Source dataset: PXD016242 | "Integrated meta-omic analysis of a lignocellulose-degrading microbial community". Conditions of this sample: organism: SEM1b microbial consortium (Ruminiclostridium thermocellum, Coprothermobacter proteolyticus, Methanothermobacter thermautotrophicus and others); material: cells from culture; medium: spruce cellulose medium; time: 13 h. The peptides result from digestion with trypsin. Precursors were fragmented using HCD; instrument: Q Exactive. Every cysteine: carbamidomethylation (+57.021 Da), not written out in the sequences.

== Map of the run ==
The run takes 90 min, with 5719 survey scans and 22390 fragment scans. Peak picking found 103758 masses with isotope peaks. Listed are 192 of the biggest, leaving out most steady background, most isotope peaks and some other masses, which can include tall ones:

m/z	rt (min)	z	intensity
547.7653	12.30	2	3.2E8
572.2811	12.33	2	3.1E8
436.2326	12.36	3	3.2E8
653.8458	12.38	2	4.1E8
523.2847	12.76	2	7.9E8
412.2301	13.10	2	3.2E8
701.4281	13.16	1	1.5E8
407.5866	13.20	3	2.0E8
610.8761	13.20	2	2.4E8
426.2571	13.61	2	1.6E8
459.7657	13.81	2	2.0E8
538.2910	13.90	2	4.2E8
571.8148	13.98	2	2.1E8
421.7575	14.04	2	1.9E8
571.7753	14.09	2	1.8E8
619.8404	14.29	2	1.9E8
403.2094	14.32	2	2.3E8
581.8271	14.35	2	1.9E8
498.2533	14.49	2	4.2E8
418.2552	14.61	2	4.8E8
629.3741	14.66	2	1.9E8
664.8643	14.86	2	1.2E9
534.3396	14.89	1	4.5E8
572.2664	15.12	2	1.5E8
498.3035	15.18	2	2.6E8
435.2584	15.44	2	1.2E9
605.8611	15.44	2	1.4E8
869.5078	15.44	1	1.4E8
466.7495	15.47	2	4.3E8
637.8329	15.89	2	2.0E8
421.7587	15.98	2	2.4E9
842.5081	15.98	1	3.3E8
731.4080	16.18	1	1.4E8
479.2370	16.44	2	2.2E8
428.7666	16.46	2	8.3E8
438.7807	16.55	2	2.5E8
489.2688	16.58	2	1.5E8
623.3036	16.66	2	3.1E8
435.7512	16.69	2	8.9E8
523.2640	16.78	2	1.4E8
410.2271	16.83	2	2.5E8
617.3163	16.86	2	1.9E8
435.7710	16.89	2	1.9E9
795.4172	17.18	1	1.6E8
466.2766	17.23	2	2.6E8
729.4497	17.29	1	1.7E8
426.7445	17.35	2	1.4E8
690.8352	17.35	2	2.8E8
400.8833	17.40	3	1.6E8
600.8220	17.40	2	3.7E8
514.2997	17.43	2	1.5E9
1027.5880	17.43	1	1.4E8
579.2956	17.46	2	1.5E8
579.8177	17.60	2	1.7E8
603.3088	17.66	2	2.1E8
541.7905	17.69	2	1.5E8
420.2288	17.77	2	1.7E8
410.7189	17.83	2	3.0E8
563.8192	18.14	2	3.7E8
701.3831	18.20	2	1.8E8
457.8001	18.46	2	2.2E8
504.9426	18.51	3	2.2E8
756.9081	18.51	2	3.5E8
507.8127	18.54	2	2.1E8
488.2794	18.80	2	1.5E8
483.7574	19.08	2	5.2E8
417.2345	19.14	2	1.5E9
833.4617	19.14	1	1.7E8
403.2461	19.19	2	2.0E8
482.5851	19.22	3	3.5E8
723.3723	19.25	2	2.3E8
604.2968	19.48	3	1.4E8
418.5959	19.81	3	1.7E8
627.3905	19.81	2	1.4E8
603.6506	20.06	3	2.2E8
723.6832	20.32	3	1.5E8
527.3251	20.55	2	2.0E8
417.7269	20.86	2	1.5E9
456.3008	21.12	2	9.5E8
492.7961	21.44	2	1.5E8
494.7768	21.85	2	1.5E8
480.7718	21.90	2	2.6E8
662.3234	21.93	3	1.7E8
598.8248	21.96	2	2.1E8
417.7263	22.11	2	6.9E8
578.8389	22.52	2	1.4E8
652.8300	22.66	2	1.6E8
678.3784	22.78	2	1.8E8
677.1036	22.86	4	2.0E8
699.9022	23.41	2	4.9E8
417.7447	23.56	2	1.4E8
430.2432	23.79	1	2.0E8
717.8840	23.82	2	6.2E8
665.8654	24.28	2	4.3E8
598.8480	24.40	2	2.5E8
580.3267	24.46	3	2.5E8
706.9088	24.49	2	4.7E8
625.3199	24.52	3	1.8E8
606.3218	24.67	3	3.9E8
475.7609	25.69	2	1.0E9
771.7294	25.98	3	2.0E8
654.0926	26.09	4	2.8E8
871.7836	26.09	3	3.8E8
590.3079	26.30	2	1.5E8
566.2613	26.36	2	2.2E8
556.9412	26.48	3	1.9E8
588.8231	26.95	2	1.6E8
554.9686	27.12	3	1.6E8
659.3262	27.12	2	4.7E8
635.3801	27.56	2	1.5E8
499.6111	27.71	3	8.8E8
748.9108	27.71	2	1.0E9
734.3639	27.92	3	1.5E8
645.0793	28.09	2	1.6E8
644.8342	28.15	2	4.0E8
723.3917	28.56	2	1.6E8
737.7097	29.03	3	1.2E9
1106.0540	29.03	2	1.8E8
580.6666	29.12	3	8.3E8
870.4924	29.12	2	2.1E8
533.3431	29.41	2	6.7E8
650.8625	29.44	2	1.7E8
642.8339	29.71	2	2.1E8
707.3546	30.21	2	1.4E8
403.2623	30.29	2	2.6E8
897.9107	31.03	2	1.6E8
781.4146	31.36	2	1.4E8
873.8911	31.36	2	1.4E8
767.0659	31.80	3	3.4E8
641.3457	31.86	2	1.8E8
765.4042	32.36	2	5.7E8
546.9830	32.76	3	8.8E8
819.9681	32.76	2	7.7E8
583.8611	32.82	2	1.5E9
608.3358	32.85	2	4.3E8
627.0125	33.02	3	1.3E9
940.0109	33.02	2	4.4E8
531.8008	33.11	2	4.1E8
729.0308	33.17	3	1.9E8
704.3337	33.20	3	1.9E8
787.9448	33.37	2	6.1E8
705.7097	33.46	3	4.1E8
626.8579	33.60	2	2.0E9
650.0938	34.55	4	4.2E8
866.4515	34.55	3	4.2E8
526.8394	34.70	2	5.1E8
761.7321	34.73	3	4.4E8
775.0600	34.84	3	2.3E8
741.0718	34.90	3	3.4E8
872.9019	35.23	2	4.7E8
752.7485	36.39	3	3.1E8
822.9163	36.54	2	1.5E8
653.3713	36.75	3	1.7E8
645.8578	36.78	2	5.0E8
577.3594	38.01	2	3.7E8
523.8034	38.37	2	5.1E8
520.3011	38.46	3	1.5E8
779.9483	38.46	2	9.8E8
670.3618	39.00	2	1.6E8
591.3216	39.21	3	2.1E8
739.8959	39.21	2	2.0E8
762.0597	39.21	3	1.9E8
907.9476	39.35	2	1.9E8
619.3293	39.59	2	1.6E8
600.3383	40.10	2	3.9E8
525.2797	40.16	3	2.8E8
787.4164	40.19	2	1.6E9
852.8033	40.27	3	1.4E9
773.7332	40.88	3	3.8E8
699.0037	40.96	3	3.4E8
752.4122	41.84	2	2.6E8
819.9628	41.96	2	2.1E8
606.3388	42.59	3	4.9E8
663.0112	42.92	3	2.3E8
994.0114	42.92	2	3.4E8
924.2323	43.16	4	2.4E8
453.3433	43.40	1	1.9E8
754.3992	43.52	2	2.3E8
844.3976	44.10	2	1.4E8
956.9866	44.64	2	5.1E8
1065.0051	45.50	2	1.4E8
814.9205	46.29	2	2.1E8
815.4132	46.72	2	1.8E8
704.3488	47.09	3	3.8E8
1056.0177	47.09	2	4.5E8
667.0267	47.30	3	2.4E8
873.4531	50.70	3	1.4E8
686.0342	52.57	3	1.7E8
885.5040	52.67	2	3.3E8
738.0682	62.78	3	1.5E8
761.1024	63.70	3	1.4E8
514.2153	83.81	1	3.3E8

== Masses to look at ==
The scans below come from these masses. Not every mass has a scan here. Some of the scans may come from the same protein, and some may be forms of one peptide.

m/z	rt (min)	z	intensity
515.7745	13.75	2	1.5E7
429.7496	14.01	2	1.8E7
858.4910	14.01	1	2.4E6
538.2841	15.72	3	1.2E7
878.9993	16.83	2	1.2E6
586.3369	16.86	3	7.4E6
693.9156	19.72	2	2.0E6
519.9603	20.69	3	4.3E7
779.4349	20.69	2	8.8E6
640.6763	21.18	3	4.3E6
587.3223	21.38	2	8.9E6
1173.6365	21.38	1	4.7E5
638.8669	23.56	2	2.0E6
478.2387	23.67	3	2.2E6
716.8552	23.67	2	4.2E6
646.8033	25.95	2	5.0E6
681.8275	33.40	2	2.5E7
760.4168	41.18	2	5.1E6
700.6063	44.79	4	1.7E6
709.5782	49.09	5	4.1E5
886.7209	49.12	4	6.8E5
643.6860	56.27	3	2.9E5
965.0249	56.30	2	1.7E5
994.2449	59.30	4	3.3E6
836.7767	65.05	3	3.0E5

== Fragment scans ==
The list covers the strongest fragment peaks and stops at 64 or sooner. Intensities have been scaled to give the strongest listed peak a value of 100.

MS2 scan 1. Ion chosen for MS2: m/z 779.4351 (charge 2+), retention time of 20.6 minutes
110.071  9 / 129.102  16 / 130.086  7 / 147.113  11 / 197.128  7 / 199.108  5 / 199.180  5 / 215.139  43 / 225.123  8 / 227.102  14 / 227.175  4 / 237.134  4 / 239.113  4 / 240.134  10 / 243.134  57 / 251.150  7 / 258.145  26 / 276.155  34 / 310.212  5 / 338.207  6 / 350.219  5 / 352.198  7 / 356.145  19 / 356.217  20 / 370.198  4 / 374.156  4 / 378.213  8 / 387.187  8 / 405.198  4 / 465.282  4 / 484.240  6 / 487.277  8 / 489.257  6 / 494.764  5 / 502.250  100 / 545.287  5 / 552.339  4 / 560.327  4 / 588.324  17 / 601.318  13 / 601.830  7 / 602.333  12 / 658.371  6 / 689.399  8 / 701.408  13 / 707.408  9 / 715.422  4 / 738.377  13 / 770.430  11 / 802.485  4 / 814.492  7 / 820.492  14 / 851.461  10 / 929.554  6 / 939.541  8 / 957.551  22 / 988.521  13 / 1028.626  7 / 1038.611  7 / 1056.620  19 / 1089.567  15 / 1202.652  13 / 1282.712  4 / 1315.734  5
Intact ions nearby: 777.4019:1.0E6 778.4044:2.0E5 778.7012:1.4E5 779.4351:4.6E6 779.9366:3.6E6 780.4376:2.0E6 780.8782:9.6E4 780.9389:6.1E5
Peptide call: ELILTHLHVPEEK (near certain, 99%)
Protein: Nitric oxide reductase (Type A flavoprotein FprA) (FMNprotein fprA) (Flavoprotein A) (COPRO5265_0164, B5Y6Y8, Coprothermobacter proteolyticus)
Assignments:
| m/z | ion |
|---|---|
| 147.113 | y_1 |
| 276.155 | y_2 |
| 405.198 | y_3 |
| 502.250 | y_4 |
| 601.318 | y_5 |
| 738.377 | y_6 |
| 851.461 | y_7 |
| 988.521 | y_8 |
| 494.764 | y_8^2 |
| 1089.567 | y_9 |
| 545.287 | y_9^2 |
| 1202.652 | y_10 |
| 601.830 | y_10^2 |
| 1315.734 | y_11 |
| 658.371 | y_11^2 |
| 243.134 | b_2 |
| 356.217 | b_3 |
| 707.408 | b_6 |
| 820.492 | b_7 |
| 957.551 | b_8 |
| 1056.620 | b_9 |
| 1282.712 | b_11 |
| 129.102 | y_1-18 |
| 130.086 | y_1-17 |
| 258.145 | y_2-18 |
| 387.187 | y_3-18 |
| 484.240 | y_4-18 |
| 225.123 | b_2-18 |
| 338.207 | b_3-18 |
| 552.339 | b_5-18 |
| 689.399 | b_6-18 |
| 802.485 | b_7-18 |
| 939.541 | b_8-18 |
| 1038.611 | b_9-18 |
| 215.139 | a_2 |
| 929.554 | a_8 |
| 1028.626 | a_9 |
| 770.430 | precursor-18^2 |
| 197.128 | int VP |
| 199.108 | int PE-28 |
| 199.180 | int LI-28 |
| 227.102 | int PE |
| 227.175 | int LI |
| 237.134 | int HV |
| 239.113 | int TH |
| 251.150 | int HL |
| 350.219 | int LHV |
| 352.198 | int LTH |
| 356.145 | int PEE |
| 465.282 | int ILTH |
| 487.277 | int HLHV |
| 489.257 | int THLH |
| 110.071 | H immonium |

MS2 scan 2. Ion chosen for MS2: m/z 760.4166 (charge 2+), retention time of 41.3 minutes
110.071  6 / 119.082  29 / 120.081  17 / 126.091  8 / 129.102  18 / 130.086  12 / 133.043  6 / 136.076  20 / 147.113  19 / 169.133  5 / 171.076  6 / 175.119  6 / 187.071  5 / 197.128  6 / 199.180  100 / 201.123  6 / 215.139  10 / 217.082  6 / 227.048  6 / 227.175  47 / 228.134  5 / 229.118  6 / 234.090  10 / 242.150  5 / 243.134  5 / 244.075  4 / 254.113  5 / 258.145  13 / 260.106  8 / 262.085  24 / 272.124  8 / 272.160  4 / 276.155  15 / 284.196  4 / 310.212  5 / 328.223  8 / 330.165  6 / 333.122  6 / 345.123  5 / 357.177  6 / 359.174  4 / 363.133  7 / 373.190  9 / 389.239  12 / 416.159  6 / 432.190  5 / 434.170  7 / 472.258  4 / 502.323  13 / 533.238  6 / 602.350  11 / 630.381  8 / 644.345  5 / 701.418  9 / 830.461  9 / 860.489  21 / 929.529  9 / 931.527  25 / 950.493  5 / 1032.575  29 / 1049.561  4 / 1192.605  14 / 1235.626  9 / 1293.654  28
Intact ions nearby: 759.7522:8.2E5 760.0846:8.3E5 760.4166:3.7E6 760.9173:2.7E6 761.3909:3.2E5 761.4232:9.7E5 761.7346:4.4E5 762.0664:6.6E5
Peptide call: no peptide assigned

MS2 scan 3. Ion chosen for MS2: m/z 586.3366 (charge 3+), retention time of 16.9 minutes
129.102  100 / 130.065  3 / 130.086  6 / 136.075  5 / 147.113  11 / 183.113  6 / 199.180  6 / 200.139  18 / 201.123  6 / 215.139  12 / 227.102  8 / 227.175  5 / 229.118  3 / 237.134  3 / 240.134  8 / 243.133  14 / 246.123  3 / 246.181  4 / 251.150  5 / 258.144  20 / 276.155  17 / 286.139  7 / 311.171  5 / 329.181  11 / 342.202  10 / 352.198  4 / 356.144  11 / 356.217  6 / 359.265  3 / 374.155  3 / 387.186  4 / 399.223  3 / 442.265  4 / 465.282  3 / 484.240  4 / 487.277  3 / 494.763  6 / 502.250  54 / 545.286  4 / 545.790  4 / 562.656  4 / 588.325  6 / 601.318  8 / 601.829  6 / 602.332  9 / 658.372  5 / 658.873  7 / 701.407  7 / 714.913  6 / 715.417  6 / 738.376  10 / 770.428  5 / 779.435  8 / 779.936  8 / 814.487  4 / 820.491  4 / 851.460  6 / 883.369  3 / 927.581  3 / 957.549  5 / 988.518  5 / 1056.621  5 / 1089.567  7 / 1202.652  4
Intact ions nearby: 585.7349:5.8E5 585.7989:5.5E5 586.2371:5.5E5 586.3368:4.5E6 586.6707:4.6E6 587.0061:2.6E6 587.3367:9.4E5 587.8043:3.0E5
Compared with scan 1, this peptide measures about 199.13 Da heavier. The peaks in common include that scan's y_7, y_8, y_8^2, y_9, y_9^2, y_10, y_10^2 and y_11^2. Shifted by that mass: that scan's b_2 to 442.265 (b_4 here).
Peptide call: AKELILTHLHVPEEK (near certain, 99%)
Protein: Nitric oxide reductase (Type A flavoprotein FprA) (FMNprotein fprA) (Flavoprotein A) (COPRO5265_0164, B5Y6Y8, Coprothermobacter proteolyticus)
Assignments:
| m/z | ion |
|---|---|
| 147.113 | y_1 |
| 276.155 | y_2 |
| 502.250 | y_4 |
| 601.318 | y_5 |
| 738.376 | y_6 |
| 851.460 | y_7 |
| 988.518 | y_8 |
| 494.763 | y_8^2 |
| 1089.567 | y_9 |
| 545.286 | y_9^2 |
| 1202.652 | y_10 |
| 601.829 | y_10^2 |
| 658.372 | y_11^2 |
| 714.913 | y_12^2 |
| 779.435 | y_13^2 |
| 562.656 | y_14^3 |
| 200.139 | b_2 |
| 329.181 | b_3 |
| 442.265 | b_4 |
| 129.102 | y_1-18 |
| 130.086 | y_1-17 |
| 258.144 | y_2-18 |
| 387.186 | y_3-18 |
| 484.240 | y_4-18 |
| 770.428 | y_13-18^2 |
| 183.113 | b_2-17 |
| 311.171 | b_3-18 |
| 199.180 | int LI-28 |
| 215.139 | int LT |
| 227.102 | int PE |
| 227.175 | int LI |
| 237.134 | int HV |
| 243.133 | int EL |
| 251.150 | int HL |
| 352.198 | int LTH |
| 356.144 | int PEE |
| 356.217 | int ELI |
| 465.282 | int ILTH |
| 487.277 | int HLHV |
| 545.790 | y_9^2 M+1 |
| 602.332 | y_10^2 M+1 |
| 658.873 | y_11^2 M+1 |
| 715.417 | y_12^2 M+1 |
| 779.936 | y_13^2 M+1 |

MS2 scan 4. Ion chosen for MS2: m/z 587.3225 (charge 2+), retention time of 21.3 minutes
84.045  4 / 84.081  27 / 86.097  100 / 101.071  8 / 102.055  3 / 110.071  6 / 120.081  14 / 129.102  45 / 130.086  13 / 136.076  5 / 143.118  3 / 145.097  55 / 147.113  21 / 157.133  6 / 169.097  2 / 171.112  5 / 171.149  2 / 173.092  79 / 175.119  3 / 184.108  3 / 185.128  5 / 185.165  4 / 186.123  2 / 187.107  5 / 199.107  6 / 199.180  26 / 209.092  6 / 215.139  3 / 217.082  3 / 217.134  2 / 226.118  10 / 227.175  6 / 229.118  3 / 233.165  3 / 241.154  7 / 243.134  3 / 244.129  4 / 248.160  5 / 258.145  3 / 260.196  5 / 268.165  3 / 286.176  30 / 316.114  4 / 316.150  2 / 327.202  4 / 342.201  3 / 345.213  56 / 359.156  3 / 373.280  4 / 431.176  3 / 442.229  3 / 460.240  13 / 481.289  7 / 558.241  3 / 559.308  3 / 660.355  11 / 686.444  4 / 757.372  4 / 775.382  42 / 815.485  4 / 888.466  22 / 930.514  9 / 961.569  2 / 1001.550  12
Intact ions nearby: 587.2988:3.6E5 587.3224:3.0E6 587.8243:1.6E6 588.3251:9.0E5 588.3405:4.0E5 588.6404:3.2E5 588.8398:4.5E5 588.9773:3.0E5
Peptide call: TALIDTVDPTK (near certain, 99%)
Protein: Nitric oxide reductase (Type A flavoprotein FprA) (FMNprotein fprA) (Flavoprotein A) (COPRO5265_0164, B5Y6Y8, Coprothermobacter proteolyticus)
Assignments:
| m/z | ion |
|---|---|
| 147.113 | y_1 |
| 248.160 | y_2 |
| 345.213 | y_3 |
| 460.240 | y_4 |
| 559.308 | y_5 |
| 660.355 | y_6 |
| 775.382 | y_7 |
| 888.466 | y_8 |
| 1001.550 | y_9 |
| 173.092 | b_2 |
| 286.176 | b_3 |
| 129.102 | y_1-18 |
| 130.086 | y_1-17 |
| 327.202 | y_3-18 |
| 442.229 | y_4-18 |
| 757.372 | y_7-18 |
| 268.165 | b_3-18 |
| 145.097 | a_2 |
| 157.133 | int AL-28 |
| 171.112 | int PT-28 |
| 185.128 | int AL |
| 199.107 | int PT |
| 199.180 | int LI-28 |
| 217.082 | int DT |
| 227.175 | int LI |
| 229.118 | int ID |
| 316.150 | int DTV |
| 342.201 | int LID |
| 431.176 | int DTVD |
| 84.081 | K-17 immonium |
| 86.097 | L/I immonium |

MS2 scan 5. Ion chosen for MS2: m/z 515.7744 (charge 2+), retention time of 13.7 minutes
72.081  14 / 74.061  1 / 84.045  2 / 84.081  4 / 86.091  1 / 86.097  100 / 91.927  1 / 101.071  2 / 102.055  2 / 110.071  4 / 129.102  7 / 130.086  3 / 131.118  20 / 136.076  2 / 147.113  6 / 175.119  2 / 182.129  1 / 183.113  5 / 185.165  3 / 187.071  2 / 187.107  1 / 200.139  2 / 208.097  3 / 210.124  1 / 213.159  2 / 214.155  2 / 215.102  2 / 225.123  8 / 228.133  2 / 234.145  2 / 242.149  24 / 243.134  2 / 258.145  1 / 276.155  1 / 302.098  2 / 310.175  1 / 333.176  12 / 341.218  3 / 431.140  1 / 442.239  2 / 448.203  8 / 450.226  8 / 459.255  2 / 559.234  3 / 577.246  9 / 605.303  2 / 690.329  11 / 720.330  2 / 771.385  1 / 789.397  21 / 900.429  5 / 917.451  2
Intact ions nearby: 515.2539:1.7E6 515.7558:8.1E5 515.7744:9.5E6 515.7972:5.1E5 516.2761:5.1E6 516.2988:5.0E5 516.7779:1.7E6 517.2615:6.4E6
Peptide call: unidentified

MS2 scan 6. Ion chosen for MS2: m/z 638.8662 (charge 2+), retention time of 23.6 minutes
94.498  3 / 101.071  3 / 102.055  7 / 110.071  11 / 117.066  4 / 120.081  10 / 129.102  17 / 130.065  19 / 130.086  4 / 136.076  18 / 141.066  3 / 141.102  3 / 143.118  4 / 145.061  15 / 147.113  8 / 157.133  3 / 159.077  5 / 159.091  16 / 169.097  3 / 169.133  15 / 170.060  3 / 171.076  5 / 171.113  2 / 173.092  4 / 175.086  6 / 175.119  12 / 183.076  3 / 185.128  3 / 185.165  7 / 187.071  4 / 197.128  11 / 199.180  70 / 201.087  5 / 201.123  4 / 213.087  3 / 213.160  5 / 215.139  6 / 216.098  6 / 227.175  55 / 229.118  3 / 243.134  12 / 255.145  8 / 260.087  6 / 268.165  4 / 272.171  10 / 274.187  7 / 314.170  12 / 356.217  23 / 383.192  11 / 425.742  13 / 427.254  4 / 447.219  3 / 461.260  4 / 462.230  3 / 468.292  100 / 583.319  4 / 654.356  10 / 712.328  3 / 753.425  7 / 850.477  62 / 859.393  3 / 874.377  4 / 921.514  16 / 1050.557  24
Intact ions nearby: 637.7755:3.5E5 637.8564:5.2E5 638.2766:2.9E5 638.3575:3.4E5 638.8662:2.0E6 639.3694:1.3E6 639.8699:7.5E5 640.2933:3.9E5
Peptide call: ILEAPVADPVPR (near certain, 99%)
Protein: Hydrogenase expression/formation protein HypE (MTH_205, O26307, Methanothermobacter thermautotrophicus)
Assignments:
| m/z | ion |
|---|---|
| 175.119 | y_1 |
| 272.171 | y_2 |
| 468.292 | y_4 |
| 583.319 | y_5 |
| 654.356 | y_6 |
| 753.425 | y_7 |
| 850.477 | y_8 |
| 425.742 | y_8^2 |
| 921.514 | y_9 |
| 461.260 | y_9^2 |
| 1050.557 | y_10 |
| 227.175 | b_2 |
| 356.217 | b_3 |
| 427.254 | b_4 |
| 255.145 | y_2-17 |
| 199.180 | a_2 |
| 141.102 | int AP-28 |
| 143.118 | int VA-28 |
| 159.077 | int AD-28 |
| 169.097 | int AP |
| 169.133 | int PV-28 |
| 171.113 | int VA |
| 173.092 | int EA-28 |
| 183.076 | int EA-18 |
| 187.071 | int AD |
| 197.128 | int PV |
| 201.087 | int EA |
| 213.087 | int DP |
| 215.139 | int LE-28 |
| 243.134 | int LE |
| 268.165 | int APV |
| 314.170 | int LEA |
| 383.192 | int PVAD |
| 102.055 | E immonium |

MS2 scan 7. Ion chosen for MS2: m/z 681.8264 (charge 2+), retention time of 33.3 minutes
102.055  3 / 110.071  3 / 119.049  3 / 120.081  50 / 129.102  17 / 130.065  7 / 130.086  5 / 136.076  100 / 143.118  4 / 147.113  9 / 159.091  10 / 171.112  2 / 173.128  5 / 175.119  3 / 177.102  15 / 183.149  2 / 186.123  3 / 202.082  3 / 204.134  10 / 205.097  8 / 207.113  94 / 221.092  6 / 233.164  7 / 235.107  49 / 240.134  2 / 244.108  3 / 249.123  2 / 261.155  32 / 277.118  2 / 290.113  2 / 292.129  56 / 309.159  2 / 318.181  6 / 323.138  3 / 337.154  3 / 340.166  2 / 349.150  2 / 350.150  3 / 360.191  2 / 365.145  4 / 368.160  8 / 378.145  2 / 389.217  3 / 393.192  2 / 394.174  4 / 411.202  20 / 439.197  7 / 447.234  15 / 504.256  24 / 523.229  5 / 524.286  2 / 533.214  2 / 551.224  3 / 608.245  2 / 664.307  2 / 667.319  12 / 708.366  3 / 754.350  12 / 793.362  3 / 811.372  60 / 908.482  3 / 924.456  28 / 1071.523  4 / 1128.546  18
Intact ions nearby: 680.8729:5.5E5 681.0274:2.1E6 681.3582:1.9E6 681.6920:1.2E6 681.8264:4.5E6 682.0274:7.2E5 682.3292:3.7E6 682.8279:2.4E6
Peptide call: AYGFIGSYGWGGK (near certain, 99%)
Protein: Nitric oxide reductase (Type A flavoprotein FprA) (FMNprotein fprA) (Flavoprotein A) (COPRO5265_0164, B5Y6Y8, Coprothermobacter proteolyticus)
Assignments:
| m/z | ion |
|---|---|
| 147.113 | y_1 |
| 204.134 | y_2 |
| 261.155 | y_3 |
| 447.234 | y_4 |
| 504.256 | y_5 |
| 667.319 | y_6 |
| 754.350 | y_7 |
| 811.372 | y_8 |
| 924.456 | y_9 |
| 1071.523 | y_10 |
| 1128.546 | y_11 |
| 235.107 | b_2 |
| 292.129 | b_3 |
| 439.197 | b_4 |
| 129.102 | y_1-18 |
| 130.086 | y_1-17 |
| 186.123 | y_2-18 |
| 793.362 | y_8-18 |
| 207.113 | a_2 |
| 411.202 | a_4 |
| 143.118 | int IG-28 |
| 171.112 | int IG |
| 177.102 | int GF-28 |
| 205.097 | int GF |
| 221.092 | int YG |
| 244.108 | int GW |
| 318.181 | int GFI |
| 365.145 | int GSYG |
| 368.160 | int YGF |
| 120.081 | F immonium |
| 136.076 | Y immonium |
| 159.091 | W immonium |

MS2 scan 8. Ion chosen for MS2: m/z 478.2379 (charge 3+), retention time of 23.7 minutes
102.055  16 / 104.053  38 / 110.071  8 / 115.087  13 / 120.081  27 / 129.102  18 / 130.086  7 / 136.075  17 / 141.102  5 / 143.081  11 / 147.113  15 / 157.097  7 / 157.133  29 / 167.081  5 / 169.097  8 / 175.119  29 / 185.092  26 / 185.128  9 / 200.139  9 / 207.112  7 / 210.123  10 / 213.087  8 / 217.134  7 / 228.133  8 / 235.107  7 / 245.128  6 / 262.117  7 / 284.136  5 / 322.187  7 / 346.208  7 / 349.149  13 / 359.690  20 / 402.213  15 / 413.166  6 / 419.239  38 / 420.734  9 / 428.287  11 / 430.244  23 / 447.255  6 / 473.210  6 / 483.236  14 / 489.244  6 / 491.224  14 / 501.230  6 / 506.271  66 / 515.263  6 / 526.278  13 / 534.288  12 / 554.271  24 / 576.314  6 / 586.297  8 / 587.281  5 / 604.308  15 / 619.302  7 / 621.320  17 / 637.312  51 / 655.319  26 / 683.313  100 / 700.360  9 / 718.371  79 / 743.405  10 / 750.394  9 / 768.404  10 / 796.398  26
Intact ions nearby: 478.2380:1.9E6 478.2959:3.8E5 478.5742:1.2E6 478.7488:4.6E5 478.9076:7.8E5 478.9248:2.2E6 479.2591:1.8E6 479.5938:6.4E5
Peptide call: RYYAEIMSPFR (near certain, 99%)
Protein: Nitric oxide reductase (Type A flavoprotein FprA) (FMNprotein fprA) (Flavoprotein A) (COPRO5265_0164, B5Y6Y8, Coprothermobacter proteolyticus)
Assignments:
| m/z | ion |
|---|---|
| 175.119 | y_1 |
| 322.187 | y_2 |
| 419.239 | y_3 |
| 210.123 | y_3^2 |
| 506.271 | y_4 |
| 637.312 | y_5 |
| 750.394 | y_6 |
| 483.236 | b_3 |
| 554.271 | b_4 |
| 683.313 | b_5 |
| 796.398 | b_6 |
| 402.213 | y_3-17 |
| 489.244 | y_4-17 |
| 245.128 | y_4-17^2 |
| 619.302 | y_5-18 |
| 526.278 | a_4 |
| 655.319 | a_5 |
| 768.404 | a_6 |
| 157.097 | int SP-28 |
| 167.081 | int SP-18 |
| 185.092 | int SP |
| 207.112 | int YA-28 |
| 235.107 | int YA |
| 102.055 | E immonium |
| 104.053 | M immonium |
| 120.081 | F immonium |
| 136.075 | Y immonium |
Further peaks fit a co-eluting peptide: AASFNIIPSSTGAAK, charge 3, m/z 478.92; its peaks: b_2 143.081, y_1 147.113, y_4 346.208, y_5 447.255, b_5 491.224, y_6 534.288, b_6 604.308, y_7 621.320, y_8 718.371

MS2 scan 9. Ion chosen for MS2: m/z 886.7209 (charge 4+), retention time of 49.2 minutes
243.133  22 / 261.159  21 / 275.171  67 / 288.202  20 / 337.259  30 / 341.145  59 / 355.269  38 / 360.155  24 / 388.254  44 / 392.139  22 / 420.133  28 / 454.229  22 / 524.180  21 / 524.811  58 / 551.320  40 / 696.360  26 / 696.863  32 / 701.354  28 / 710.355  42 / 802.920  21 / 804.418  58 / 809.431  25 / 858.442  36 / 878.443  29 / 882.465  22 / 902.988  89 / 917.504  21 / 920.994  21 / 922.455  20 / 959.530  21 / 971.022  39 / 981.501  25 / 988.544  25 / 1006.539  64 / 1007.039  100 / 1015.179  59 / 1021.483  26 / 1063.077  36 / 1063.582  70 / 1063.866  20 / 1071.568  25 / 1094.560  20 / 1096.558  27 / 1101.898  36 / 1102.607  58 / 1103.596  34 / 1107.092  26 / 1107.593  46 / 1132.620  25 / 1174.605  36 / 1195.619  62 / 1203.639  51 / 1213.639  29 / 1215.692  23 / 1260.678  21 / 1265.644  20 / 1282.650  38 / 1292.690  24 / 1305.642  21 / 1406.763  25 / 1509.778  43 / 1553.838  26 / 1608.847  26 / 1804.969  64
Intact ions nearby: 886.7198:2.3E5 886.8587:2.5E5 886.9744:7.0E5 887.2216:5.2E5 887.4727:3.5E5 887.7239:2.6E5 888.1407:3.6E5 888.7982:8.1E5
Peptide call: KLLFTCDFLGSHLATSSLFIEDERLVYLGAK (very likely, 90%)
Protein: Nitric oxide reductase (Type A flavoprotein FprA) (FMNprotein fprA) (Flavoprotein A) (COPRO5265_0164, B5Y6Y8, Coprothermobacter proteolyticus)
Assignments:
| m/z | ion |
|---|---|
| 275.171 | y_3 |
| 388.254 | y_4 |
| 551.320 | y_5 |
| 524.811 | y_9^2 |
| 1292.690 | y_11 |
| 971.022 | y_17^2 |
| 1006.539 | y_18^2 |
| 1063.077 | y_19^2 |
| 1203.639 | y_22^2 |
| 1063.866 | y_28^3 |
| 355.269 | b_3 |
| 878.443 | b_7 |
| 1195.619 | b_10 |
| 1282.650 | b_11 |
| 710.355 | b_12^2 |
| 337.259 | b_3-18 |
| 701.354 | b_12-18^2 |
| 882.465 | precursor-17^4 |
| 524.180 | int FTCD |
| 1007.039 | y_18^2 M+1 |
| 1063.582 | y_19^2 M+1 |

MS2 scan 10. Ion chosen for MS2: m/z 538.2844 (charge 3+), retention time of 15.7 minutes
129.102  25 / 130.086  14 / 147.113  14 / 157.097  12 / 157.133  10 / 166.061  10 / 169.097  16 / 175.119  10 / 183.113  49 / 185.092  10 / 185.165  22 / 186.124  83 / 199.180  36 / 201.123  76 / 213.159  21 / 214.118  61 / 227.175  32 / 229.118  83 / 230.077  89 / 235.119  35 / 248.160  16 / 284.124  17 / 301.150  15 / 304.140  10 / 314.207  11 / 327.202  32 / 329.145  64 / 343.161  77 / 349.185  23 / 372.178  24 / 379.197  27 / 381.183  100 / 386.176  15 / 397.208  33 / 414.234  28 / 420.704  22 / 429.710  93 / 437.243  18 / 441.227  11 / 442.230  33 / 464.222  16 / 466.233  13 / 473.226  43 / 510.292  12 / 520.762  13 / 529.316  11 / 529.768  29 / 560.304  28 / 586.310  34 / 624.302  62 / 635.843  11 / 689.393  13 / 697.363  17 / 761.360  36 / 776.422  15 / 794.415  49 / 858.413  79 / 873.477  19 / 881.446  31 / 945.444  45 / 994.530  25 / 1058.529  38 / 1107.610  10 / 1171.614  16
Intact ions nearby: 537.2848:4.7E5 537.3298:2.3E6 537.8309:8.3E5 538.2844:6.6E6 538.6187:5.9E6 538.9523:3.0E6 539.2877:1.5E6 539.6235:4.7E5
Peptide call: no confident match

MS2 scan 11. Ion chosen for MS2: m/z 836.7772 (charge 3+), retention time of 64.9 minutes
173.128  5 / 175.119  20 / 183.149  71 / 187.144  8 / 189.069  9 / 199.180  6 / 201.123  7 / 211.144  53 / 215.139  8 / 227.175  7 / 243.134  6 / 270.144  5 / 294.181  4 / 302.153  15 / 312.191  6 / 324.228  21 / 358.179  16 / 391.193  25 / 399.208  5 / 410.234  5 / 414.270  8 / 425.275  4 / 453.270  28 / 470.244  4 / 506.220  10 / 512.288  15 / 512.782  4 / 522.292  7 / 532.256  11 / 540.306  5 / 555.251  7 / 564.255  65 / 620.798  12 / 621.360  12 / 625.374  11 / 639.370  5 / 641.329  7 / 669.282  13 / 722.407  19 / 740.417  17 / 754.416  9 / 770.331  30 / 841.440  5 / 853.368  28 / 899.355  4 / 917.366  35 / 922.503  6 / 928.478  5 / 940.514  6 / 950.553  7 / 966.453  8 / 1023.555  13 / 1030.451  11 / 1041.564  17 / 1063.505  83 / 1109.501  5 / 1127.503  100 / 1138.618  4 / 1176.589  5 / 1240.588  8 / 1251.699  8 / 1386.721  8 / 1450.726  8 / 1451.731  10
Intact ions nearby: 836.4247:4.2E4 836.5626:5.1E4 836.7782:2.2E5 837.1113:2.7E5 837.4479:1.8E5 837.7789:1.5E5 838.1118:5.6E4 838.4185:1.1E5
Peptide call: unknown

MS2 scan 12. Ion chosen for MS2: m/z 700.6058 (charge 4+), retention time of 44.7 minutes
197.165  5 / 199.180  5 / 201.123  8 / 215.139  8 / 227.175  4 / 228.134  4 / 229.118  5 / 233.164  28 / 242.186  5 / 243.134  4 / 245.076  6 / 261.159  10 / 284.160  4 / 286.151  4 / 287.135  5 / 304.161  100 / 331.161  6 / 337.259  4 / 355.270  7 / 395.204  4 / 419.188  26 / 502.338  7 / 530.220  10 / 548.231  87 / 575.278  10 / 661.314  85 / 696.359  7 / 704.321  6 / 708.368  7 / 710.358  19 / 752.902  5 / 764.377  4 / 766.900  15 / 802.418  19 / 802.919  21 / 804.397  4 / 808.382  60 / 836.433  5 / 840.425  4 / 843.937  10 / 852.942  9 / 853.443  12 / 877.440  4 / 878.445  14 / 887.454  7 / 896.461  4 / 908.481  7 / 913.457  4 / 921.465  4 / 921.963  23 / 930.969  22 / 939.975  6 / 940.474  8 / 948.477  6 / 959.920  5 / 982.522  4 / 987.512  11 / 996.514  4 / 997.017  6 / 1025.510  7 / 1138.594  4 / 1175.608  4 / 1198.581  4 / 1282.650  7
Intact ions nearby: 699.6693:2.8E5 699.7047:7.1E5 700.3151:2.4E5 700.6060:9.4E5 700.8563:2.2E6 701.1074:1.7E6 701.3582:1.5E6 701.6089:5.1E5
Compared with scan 9, this peptide measures about 744.46 Da lighter. The peaks in common include that scan's b_3, b_7, b_11 and b_12^2. Moved by the same mass: that scan's y_11 to 548.231 (y_4 here).
Peptide call: KLLFTCDFLGSHLATSSLFIEDER (near certain, 99%)
Protein: Nitric oxide reductase (Type A flavoprotein FprA) (FMNprotein fprA) (Flavoprotein A) (COPRO5265_0164, B5Y6Y8, Coprothermobacter proteolyticus)
Assignments:
| m/z | ion |
|---|---|
| 304.161 | y_2 |
| 419.188 | y_3 |
| 548.231 | y_4 |
| 661.314 | y_5 |
| 331.161 | y_5^2 |
| 808.382 | y_6 |
| 921.465 | y_7 |
| 242.186 | b_2 |
| 355.270 | b_3 |
| 502.338 | b_4 |
| 878.445 | b_7 |
| 1025.510 | b_8 |
| 1138.594 | b_9 |
| 1282.650 | b_11 |
| 710.358 | b_12^2 |
| 766.900 | b_13^2 |
| 802.418 | b_14^2 |
| 852.942 | b_15^2 |
| 896.461 | b_16^2 |
| 939.975 | b_17^2 |
| 996.514 | b_18^2 |
| 286.151 | y_2-18 |
| 287.135 | y_2-17 |
| 530.220 | y_4-18 |
| 337.259 | b_3-18 |
| 843.937 | b_15-18^2 |
| 887.454 | b_16-18^2 |
| 930.969 | b_17-18^2 |
| 987.512 | b_18-18^2 |
| 199.180 | int LL-28 |
| 201.123 | int SL |
| 215.139 | int IE-28 |
| 227.175 | int LL |
| 233.164 | int LF-28 |
| 243.134 | int IE |
| 245.076 | int ED |
| 261.159 | int LF |
| 395.204 | int LGSH |
| 802.919 | b_14^2 M+1 |
| 853.443 | b_15^2 M+1 |
| 940.474 | b_17^2 M+1 |
| 997.017 | b_18^2 M+1 |

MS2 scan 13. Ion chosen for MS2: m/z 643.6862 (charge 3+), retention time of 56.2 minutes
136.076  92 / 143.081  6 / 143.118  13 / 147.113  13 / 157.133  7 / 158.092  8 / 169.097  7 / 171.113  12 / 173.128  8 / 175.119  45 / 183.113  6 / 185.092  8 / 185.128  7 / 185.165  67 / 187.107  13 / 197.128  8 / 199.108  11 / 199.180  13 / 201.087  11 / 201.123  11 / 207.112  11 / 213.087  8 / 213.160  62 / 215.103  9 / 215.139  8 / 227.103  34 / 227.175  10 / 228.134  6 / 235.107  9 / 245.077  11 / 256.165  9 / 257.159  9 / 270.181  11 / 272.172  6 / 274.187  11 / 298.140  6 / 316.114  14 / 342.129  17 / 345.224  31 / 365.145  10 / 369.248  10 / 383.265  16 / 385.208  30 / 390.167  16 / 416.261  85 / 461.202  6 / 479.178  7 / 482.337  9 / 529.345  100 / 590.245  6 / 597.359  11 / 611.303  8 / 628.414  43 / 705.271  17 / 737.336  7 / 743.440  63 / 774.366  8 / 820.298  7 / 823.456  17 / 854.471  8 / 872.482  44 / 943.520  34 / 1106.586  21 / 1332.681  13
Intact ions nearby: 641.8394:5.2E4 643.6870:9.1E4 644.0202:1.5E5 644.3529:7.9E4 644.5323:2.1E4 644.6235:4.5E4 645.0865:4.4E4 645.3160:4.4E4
Peptide call: VIIGVDPEYAEDVLAAVR (near certain, 99%)
Protein: Hydrogenase expression/formation protein HypE (MTH_205, O26307, Methanothermobacter thermautotrophicus)
Assignments:
| m/z | ion |
|---|---|
| 175.119 | y_1 |
| 274.187 | y_2 |
| 345.224 | y_3 |
| 416.261 | y_4 |
| 529.345 | y_5 |
| 628.414 | y_6 |
| 743.440 | y_7 |
| 872.482 | y_8 |
| 943.520 | y_9 |
| 1106.586 | y_10 |
| 1332.681 | y_12 |
| 213.160 | b_2 |
| 383.265 | b_4 |
| 482.337 | b_5 |
| 597.359 | b_6 |
| 823.456 | b_8 |
| 158.092 | y_1-17 |
| 257.159 | y_2-17 |
| 854.471 | y_8-18 |
| 185.165 | a_2 |
| 143.081 | int AA |
| 143.118 | int IG-28 |
| 157.133 | int LA-28 |
| 171.113 | int IG |
| 185.092 | int DP-28 |
| 185.128 | int LA |
| 187.107 | int VD-28 |
| 199.108 | int PE-28 |
| 199.180 | int II-28 |
| 201.087 | int AE |
| 207.112 | int YA-28 |
| 213.087 | int DP |
| 215.103 | int VD |
| 227.103 | int PE |
| 227.175 | int II |
| 235.107 | int YA |
| 245.077 | int ED |
| 256.165 | int LAA |
| 270.181 | int IGV |
| 316.114 | int AED |
| 342.129 | int DPE |
| 385.208 | int IGVD |
| 390.167 | int PEY |
| 461.202 | int PEYA |
| 479.178 | int YAED |
| 590.245 | int PEYAE |
| 705.271 | int PEYAED |
| 136.076 | Y immonium |

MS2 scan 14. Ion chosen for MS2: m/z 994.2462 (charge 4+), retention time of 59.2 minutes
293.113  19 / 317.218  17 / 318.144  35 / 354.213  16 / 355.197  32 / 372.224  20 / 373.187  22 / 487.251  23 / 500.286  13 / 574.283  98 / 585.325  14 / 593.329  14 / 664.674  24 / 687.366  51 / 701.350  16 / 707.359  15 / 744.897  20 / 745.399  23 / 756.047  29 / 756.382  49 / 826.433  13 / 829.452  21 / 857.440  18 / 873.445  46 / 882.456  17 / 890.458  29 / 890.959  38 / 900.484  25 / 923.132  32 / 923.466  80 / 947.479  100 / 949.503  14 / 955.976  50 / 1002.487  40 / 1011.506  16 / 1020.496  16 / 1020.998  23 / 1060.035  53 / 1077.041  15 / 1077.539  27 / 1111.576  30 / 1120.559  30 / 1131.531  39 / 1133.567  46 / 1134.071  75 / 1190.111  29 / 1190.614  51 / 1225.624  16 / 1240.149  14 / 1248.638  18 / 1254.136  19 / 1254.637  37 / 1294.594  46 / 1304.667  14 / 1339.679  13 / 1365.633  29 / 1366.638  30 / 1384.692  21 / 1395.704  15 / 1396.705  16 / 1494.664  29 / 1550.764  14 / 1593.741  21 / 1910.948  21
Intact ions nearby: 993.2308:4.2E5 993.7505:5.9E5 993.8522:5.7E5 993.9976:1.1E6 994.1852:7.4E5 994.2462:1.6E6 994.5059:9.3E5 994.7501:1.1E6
Peptide call: KLDIDMIAPSHGPIYQNPDFIIEAYEEWISDQPK at M+1 (near certain, 99%)
Protein: Nitric oxide reductase (Type A flavoprotein FprA) (FMNprotein fprA) (Flavoprotein A) (COPRO5265_0164, B5Y6Y8, Coprothermobacter proteolyticus)
Assignments:
| m/z | ion |
|---|---|
| 372.224 | y_3 |
| 487.251 | y_4 |
| 574.283 | y_5 |
| 687.366 | y_6 |
| 873.445 | y_7 |
| 1002.487 | y_8 |
| 1131.531 | y_9 |
| 1294.594 | y_10 |
| 1365.633 | y_11 |
| 1494.664 | y_12 |
| 585.325 | b_5 |
| 829.452 | b_7 |
| 900.484 | b_8 |
| 744.897 | b_14^2 |
| 826.433 | b_15^2 |
| 890.458 | b_16^2 |
| 947.479 | b_17^2 |
| 1304.667 | b_23^2 |
| 1550.764 | b_27^2 |
| 354.213 | y_3-18 |
| 355.197 | y_3-17 |
| 745.399 | b_14^2 M+1 |
| 890.959 | b_16^2 M+1 |
| 1366.638 | y_11 M+1 |

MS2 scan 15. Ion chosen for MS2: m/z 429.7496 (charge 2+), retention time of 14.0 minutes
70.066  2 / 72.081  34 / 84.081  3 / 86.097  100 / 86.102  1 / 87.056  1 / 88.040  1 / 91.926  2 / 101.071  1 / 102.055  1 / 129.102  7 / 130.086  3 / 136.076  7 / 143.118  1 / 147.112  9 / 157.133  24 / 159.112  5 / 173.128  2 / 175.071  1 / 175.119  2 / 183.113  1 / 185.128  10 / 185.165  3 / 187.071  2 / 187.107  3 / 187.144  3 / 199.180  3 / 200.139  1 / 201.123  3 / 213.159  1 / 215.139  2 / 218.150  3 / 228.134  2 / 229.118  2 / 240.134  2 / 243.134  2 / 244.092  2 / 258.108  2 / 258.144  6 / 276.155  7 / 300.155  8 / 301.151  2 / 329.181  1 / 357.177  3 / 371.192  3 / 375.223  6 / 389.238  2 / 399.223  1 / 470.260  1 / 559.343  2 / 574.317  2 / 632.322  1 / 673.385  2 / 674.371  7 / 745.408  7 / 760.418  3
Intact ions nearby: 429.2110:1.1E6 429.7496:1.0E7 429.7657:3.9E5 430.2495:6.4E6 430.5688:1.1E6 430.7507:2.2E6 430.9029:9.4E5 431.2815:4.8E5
Peptide call: LADAIVEK (near certain, 99%)
Protein: Nitric oxide reductase (Type A flavoprotein FprA) (FMNprotein fprA) (Flavoprotein A) (COPRO5265_0164, B5Y6Y8, Coprothermobacter proteolyticus)
Assignments:
| m/z | ion |
|---|---|
| 147.112 | y_1 |
| 276.155 | y_2 |
| 375.223 | y_3 |
| 559.343 | y_5 |
| 674.371 | y_6 |
| 745.408 | y_7 |
| 185.128 | b_2 |
| 300.155 | b_3 |
| 371.192 | b_4 |
| 129.102 | y_1-18 |
| 130.086 | y_1-17 |
| 258.144 | y_2-18 |
| 157.133 | a_2 |
| 185.165 | int IV-28 |
| 187.071 | int AD |
| 201.123 | int VE-28 |
| 213.159 | int IV |
| 229.118 | int VE |
| 258.108 | int ADA |
| 399.223 | int DAIV |
| 72.081 | V immonium |
| 84.081 | K-17 immonium |
| 86.097 | L/I immonium |
| 88.040 | D immonium |
| 102.055 | E immonium |

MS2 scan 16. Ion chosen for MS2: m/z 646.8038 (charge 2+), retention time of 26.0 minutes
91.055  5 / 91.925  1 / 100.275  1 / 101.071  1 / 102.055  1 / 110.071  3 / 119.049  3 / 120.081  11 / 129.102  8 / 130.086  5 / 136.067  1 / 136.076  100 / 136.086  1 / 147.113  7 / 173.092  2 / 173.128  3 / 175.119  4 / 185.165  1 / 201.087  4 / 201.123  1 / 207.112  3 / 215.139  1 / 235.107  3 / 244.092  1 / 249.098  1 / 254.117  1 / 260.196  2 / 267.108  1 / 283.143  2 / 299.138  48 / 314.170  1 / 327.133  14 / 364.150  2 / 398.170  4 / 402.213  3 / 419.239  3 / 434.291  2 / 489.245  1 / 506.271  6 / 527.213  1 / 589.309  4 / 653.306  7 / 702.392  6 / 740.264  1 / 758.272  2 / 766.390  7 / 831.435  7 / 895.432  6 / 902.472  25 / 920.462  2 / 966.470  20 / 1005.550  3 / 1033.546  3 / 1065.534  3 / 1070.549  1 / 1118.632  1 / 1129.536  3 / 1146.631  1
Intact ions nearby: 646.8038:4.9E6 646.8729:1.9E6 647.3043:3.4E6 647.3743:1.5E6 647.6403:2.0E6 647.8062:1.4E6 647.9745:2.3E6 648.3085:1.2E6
Against scan 8, the neutral mass is about 140.10 Da lighter. Shared peaks include scan 8's y_1, y_3 and y_4.
Peptide call: YYAEIM(+15.99)SPFR (near certain, 99%)
Protein: Nitric oxide reductase (Type A flavoprotein FprA) (FMNprotein fprA) (Flavoprotein A) (COPRO5265_0164, B5Y6Y8, Coprothermobacter proteolyticus)
Assignments:
| m/z | ion |
|---|---|
| 175.119 | y_1 |
| 419.239 | y_3 |
| 506.271 | y_4 |
| 653.306 | y_5 |
| 766.390 | y_6 |
| 895.432 | y_7 |
| 966.470 | y_8 |
| 1129.536 | y_9 |
| 327.133 | b_2 |
| 398.170 | b_3 |
| 527.213 | b_4 |
| 402.213 | y_3-17 |
| 489.245 | y_4-17 |
| 589.309 | y_5-64 |
| 702.392 | y_6-64 |
| 831.435 | y_7-64 |
| 902.472 | y_8-64 |
| 1065.534 | y_9-64 |
| 299.138 | a_2 |
| 173.092 | int AE-28 |
| 201.087 | int AE |
| 207.112 | int YA-28 |
| 235.107 | int YA |
| 314.170 | int AEI |
| 364.150 | int YAE |
| 102.055 | E immonium |
| 120.081 | F immonium |
| 136.076 | Y immonium |

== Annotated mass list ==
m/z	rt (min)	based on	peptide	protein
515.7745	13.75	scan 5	unassigned	-
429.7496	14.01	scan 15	LADAIVEK	Nitric oxide reductase (Type A flavoprotein FprA) (FMNprotein fprA) (Flavoprotein A) (B5Y6Y8)
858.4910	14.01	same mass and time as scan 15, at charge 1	LADAIVEK	Nitric oxide reductase (Type A flavoprotein FprA) (FMNprotein fprA) (Flavoprotein A) (B5Y6Y8)
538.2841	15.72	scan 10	unassigned	-
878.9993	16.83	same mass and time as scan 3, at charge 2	AKELILTHLHVPEEK	Nitric oxide reductase (Type A flavoprotein FprA) (FMNprotein fprA) (Flavoprotein A) (B5Y6Y8)
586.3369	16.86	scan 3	AKELILTHLHVPEEK	Nitric oxide reductase (Type A flavoprotein FprA) (FMNprotein fprA) (Flavoprotein A) (B5Y6Y8)
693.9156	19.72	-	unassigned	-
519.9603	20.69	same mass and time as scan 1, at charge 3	ELILTHLHVPEEK	Nitric oxide reductase (Type A flavoprotein FprA) (FMNprotein fprA) (Flavoprotein A) (B5Y6Y8)
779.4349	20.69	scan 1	ELILTHLHVPEEK	Nitric oxide reductase (Type A flavoprotein FprA) (FMNprotein fprA) (Flavoprotein A) (B5Y6Y8)
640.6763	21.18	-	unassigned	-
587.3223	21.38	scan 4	TALIDTVDPTK	Nitric oxide reductase (Type A flavoprotein FprA) (FMNprotein fprA) (Flavoprotein A) (B5Y6Y8)
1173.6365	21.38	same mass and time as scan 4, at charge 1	TALIDTVDPTK	Nitric oxide reductase (Type A flavoprotein FprA) (FMNprotein fprA) (Flavoprotein A) (B5Y6Y8)
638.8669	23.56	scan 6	ILEAPVADPVPR	Hydrogenase expression/formation protein HypE (O26307)
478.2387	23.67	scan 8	RYYAEIMSPFR	Nitric oxide reductase (Type A flavoprotein FprA) (FMNprotein fprA) (Flavoprotein A) (B5Y6Y8)
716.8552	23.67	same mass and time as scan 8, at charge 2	RYYAEIMSPFR	Nitric oxide reductase (Type A flavoprotein FprA) (FMNprotein fprA) (Flavoprotein A) (B5Y6Y8)
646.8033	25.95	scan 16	YYAEIM(+15.99)SPFR	Nitric oxide reductase (Type A flavoprotein FprA) (FMNprotein fprA) (Flavoprotein A) (B5Y6Y8)
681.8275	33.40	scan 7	AYGFIGSYGWGGK	Nitric oxide reductase (Type A flavoprotein FprA) (FMNprotein fprA) (Flavoprotein A) (B5Y6Y8)
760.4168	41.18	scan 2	unassigned	-
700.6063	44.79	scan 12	KLLFTCDFLGSHLATSSLFIEDER	Nitric oxide reductase (Type A flavoprotein FprA) (FMNprotein fprA) (Flavoprotein A) (B5Y6Y8)
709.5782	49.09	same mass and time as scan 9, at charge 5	KLLFTCDFLGSHLATSSLFIEDERLVYLGAK	Nitric oxide reductase (Type A flavoprotein FprA) (FMNprotein fprA) (Flavoprotein A) (B5Y6Y8)
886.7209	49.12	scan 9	KLLFTCDFLGSHLATSSLFIEDERLVYLGAK	Nitric oxide reductase (Type A flavoprotein FprA) (FMNprotein fprA) (Flavoprotein A) (B5Y6Y8)
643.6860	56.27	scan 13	VIIGVDPEYAEDVLAAVR	Hydrogenase expression/formation protein HypE (O26307)
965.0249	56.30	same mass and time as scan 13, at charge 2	VIIGVDPEYAEDVLAAVR	Hydrogenase expression/formation protein HypE (O26307)
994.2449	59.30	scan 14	KLDIDMIAPSHGPIYQNPDFIIEAYEEWISDQPK at M+1	Nitric oxide reductase (Type A flavoprotein FprA) (FMNprotein fprA) (Flavoprotein A) (B5Y6Y8)
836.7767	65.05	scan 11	unassigned	-

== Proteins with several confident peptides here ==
- Scans 1, 3, 4, 7, 8, 9, 12, 14, 15 and 16: 10 peptides of Nitric oxide reductase (Type A flavoprotein FprA) (FMNprotein fprA) (Flavoprotein A) (COPRO5265_0164, B5Y6Y8, Coprothermobacter proteolyticus). These scans cover residues 46-56, 104-118, 157-198, 210-243, 329-341 and 378-385 of its 393 residues.
- Scans 6 and 13: 2 peptides of Hydrogenase expression/formation protein HypE (MTH_205, O26307, Methanothermobacter thermautotrophicus). These scans cover residues 315-332 and 363-374 of its 376 residues.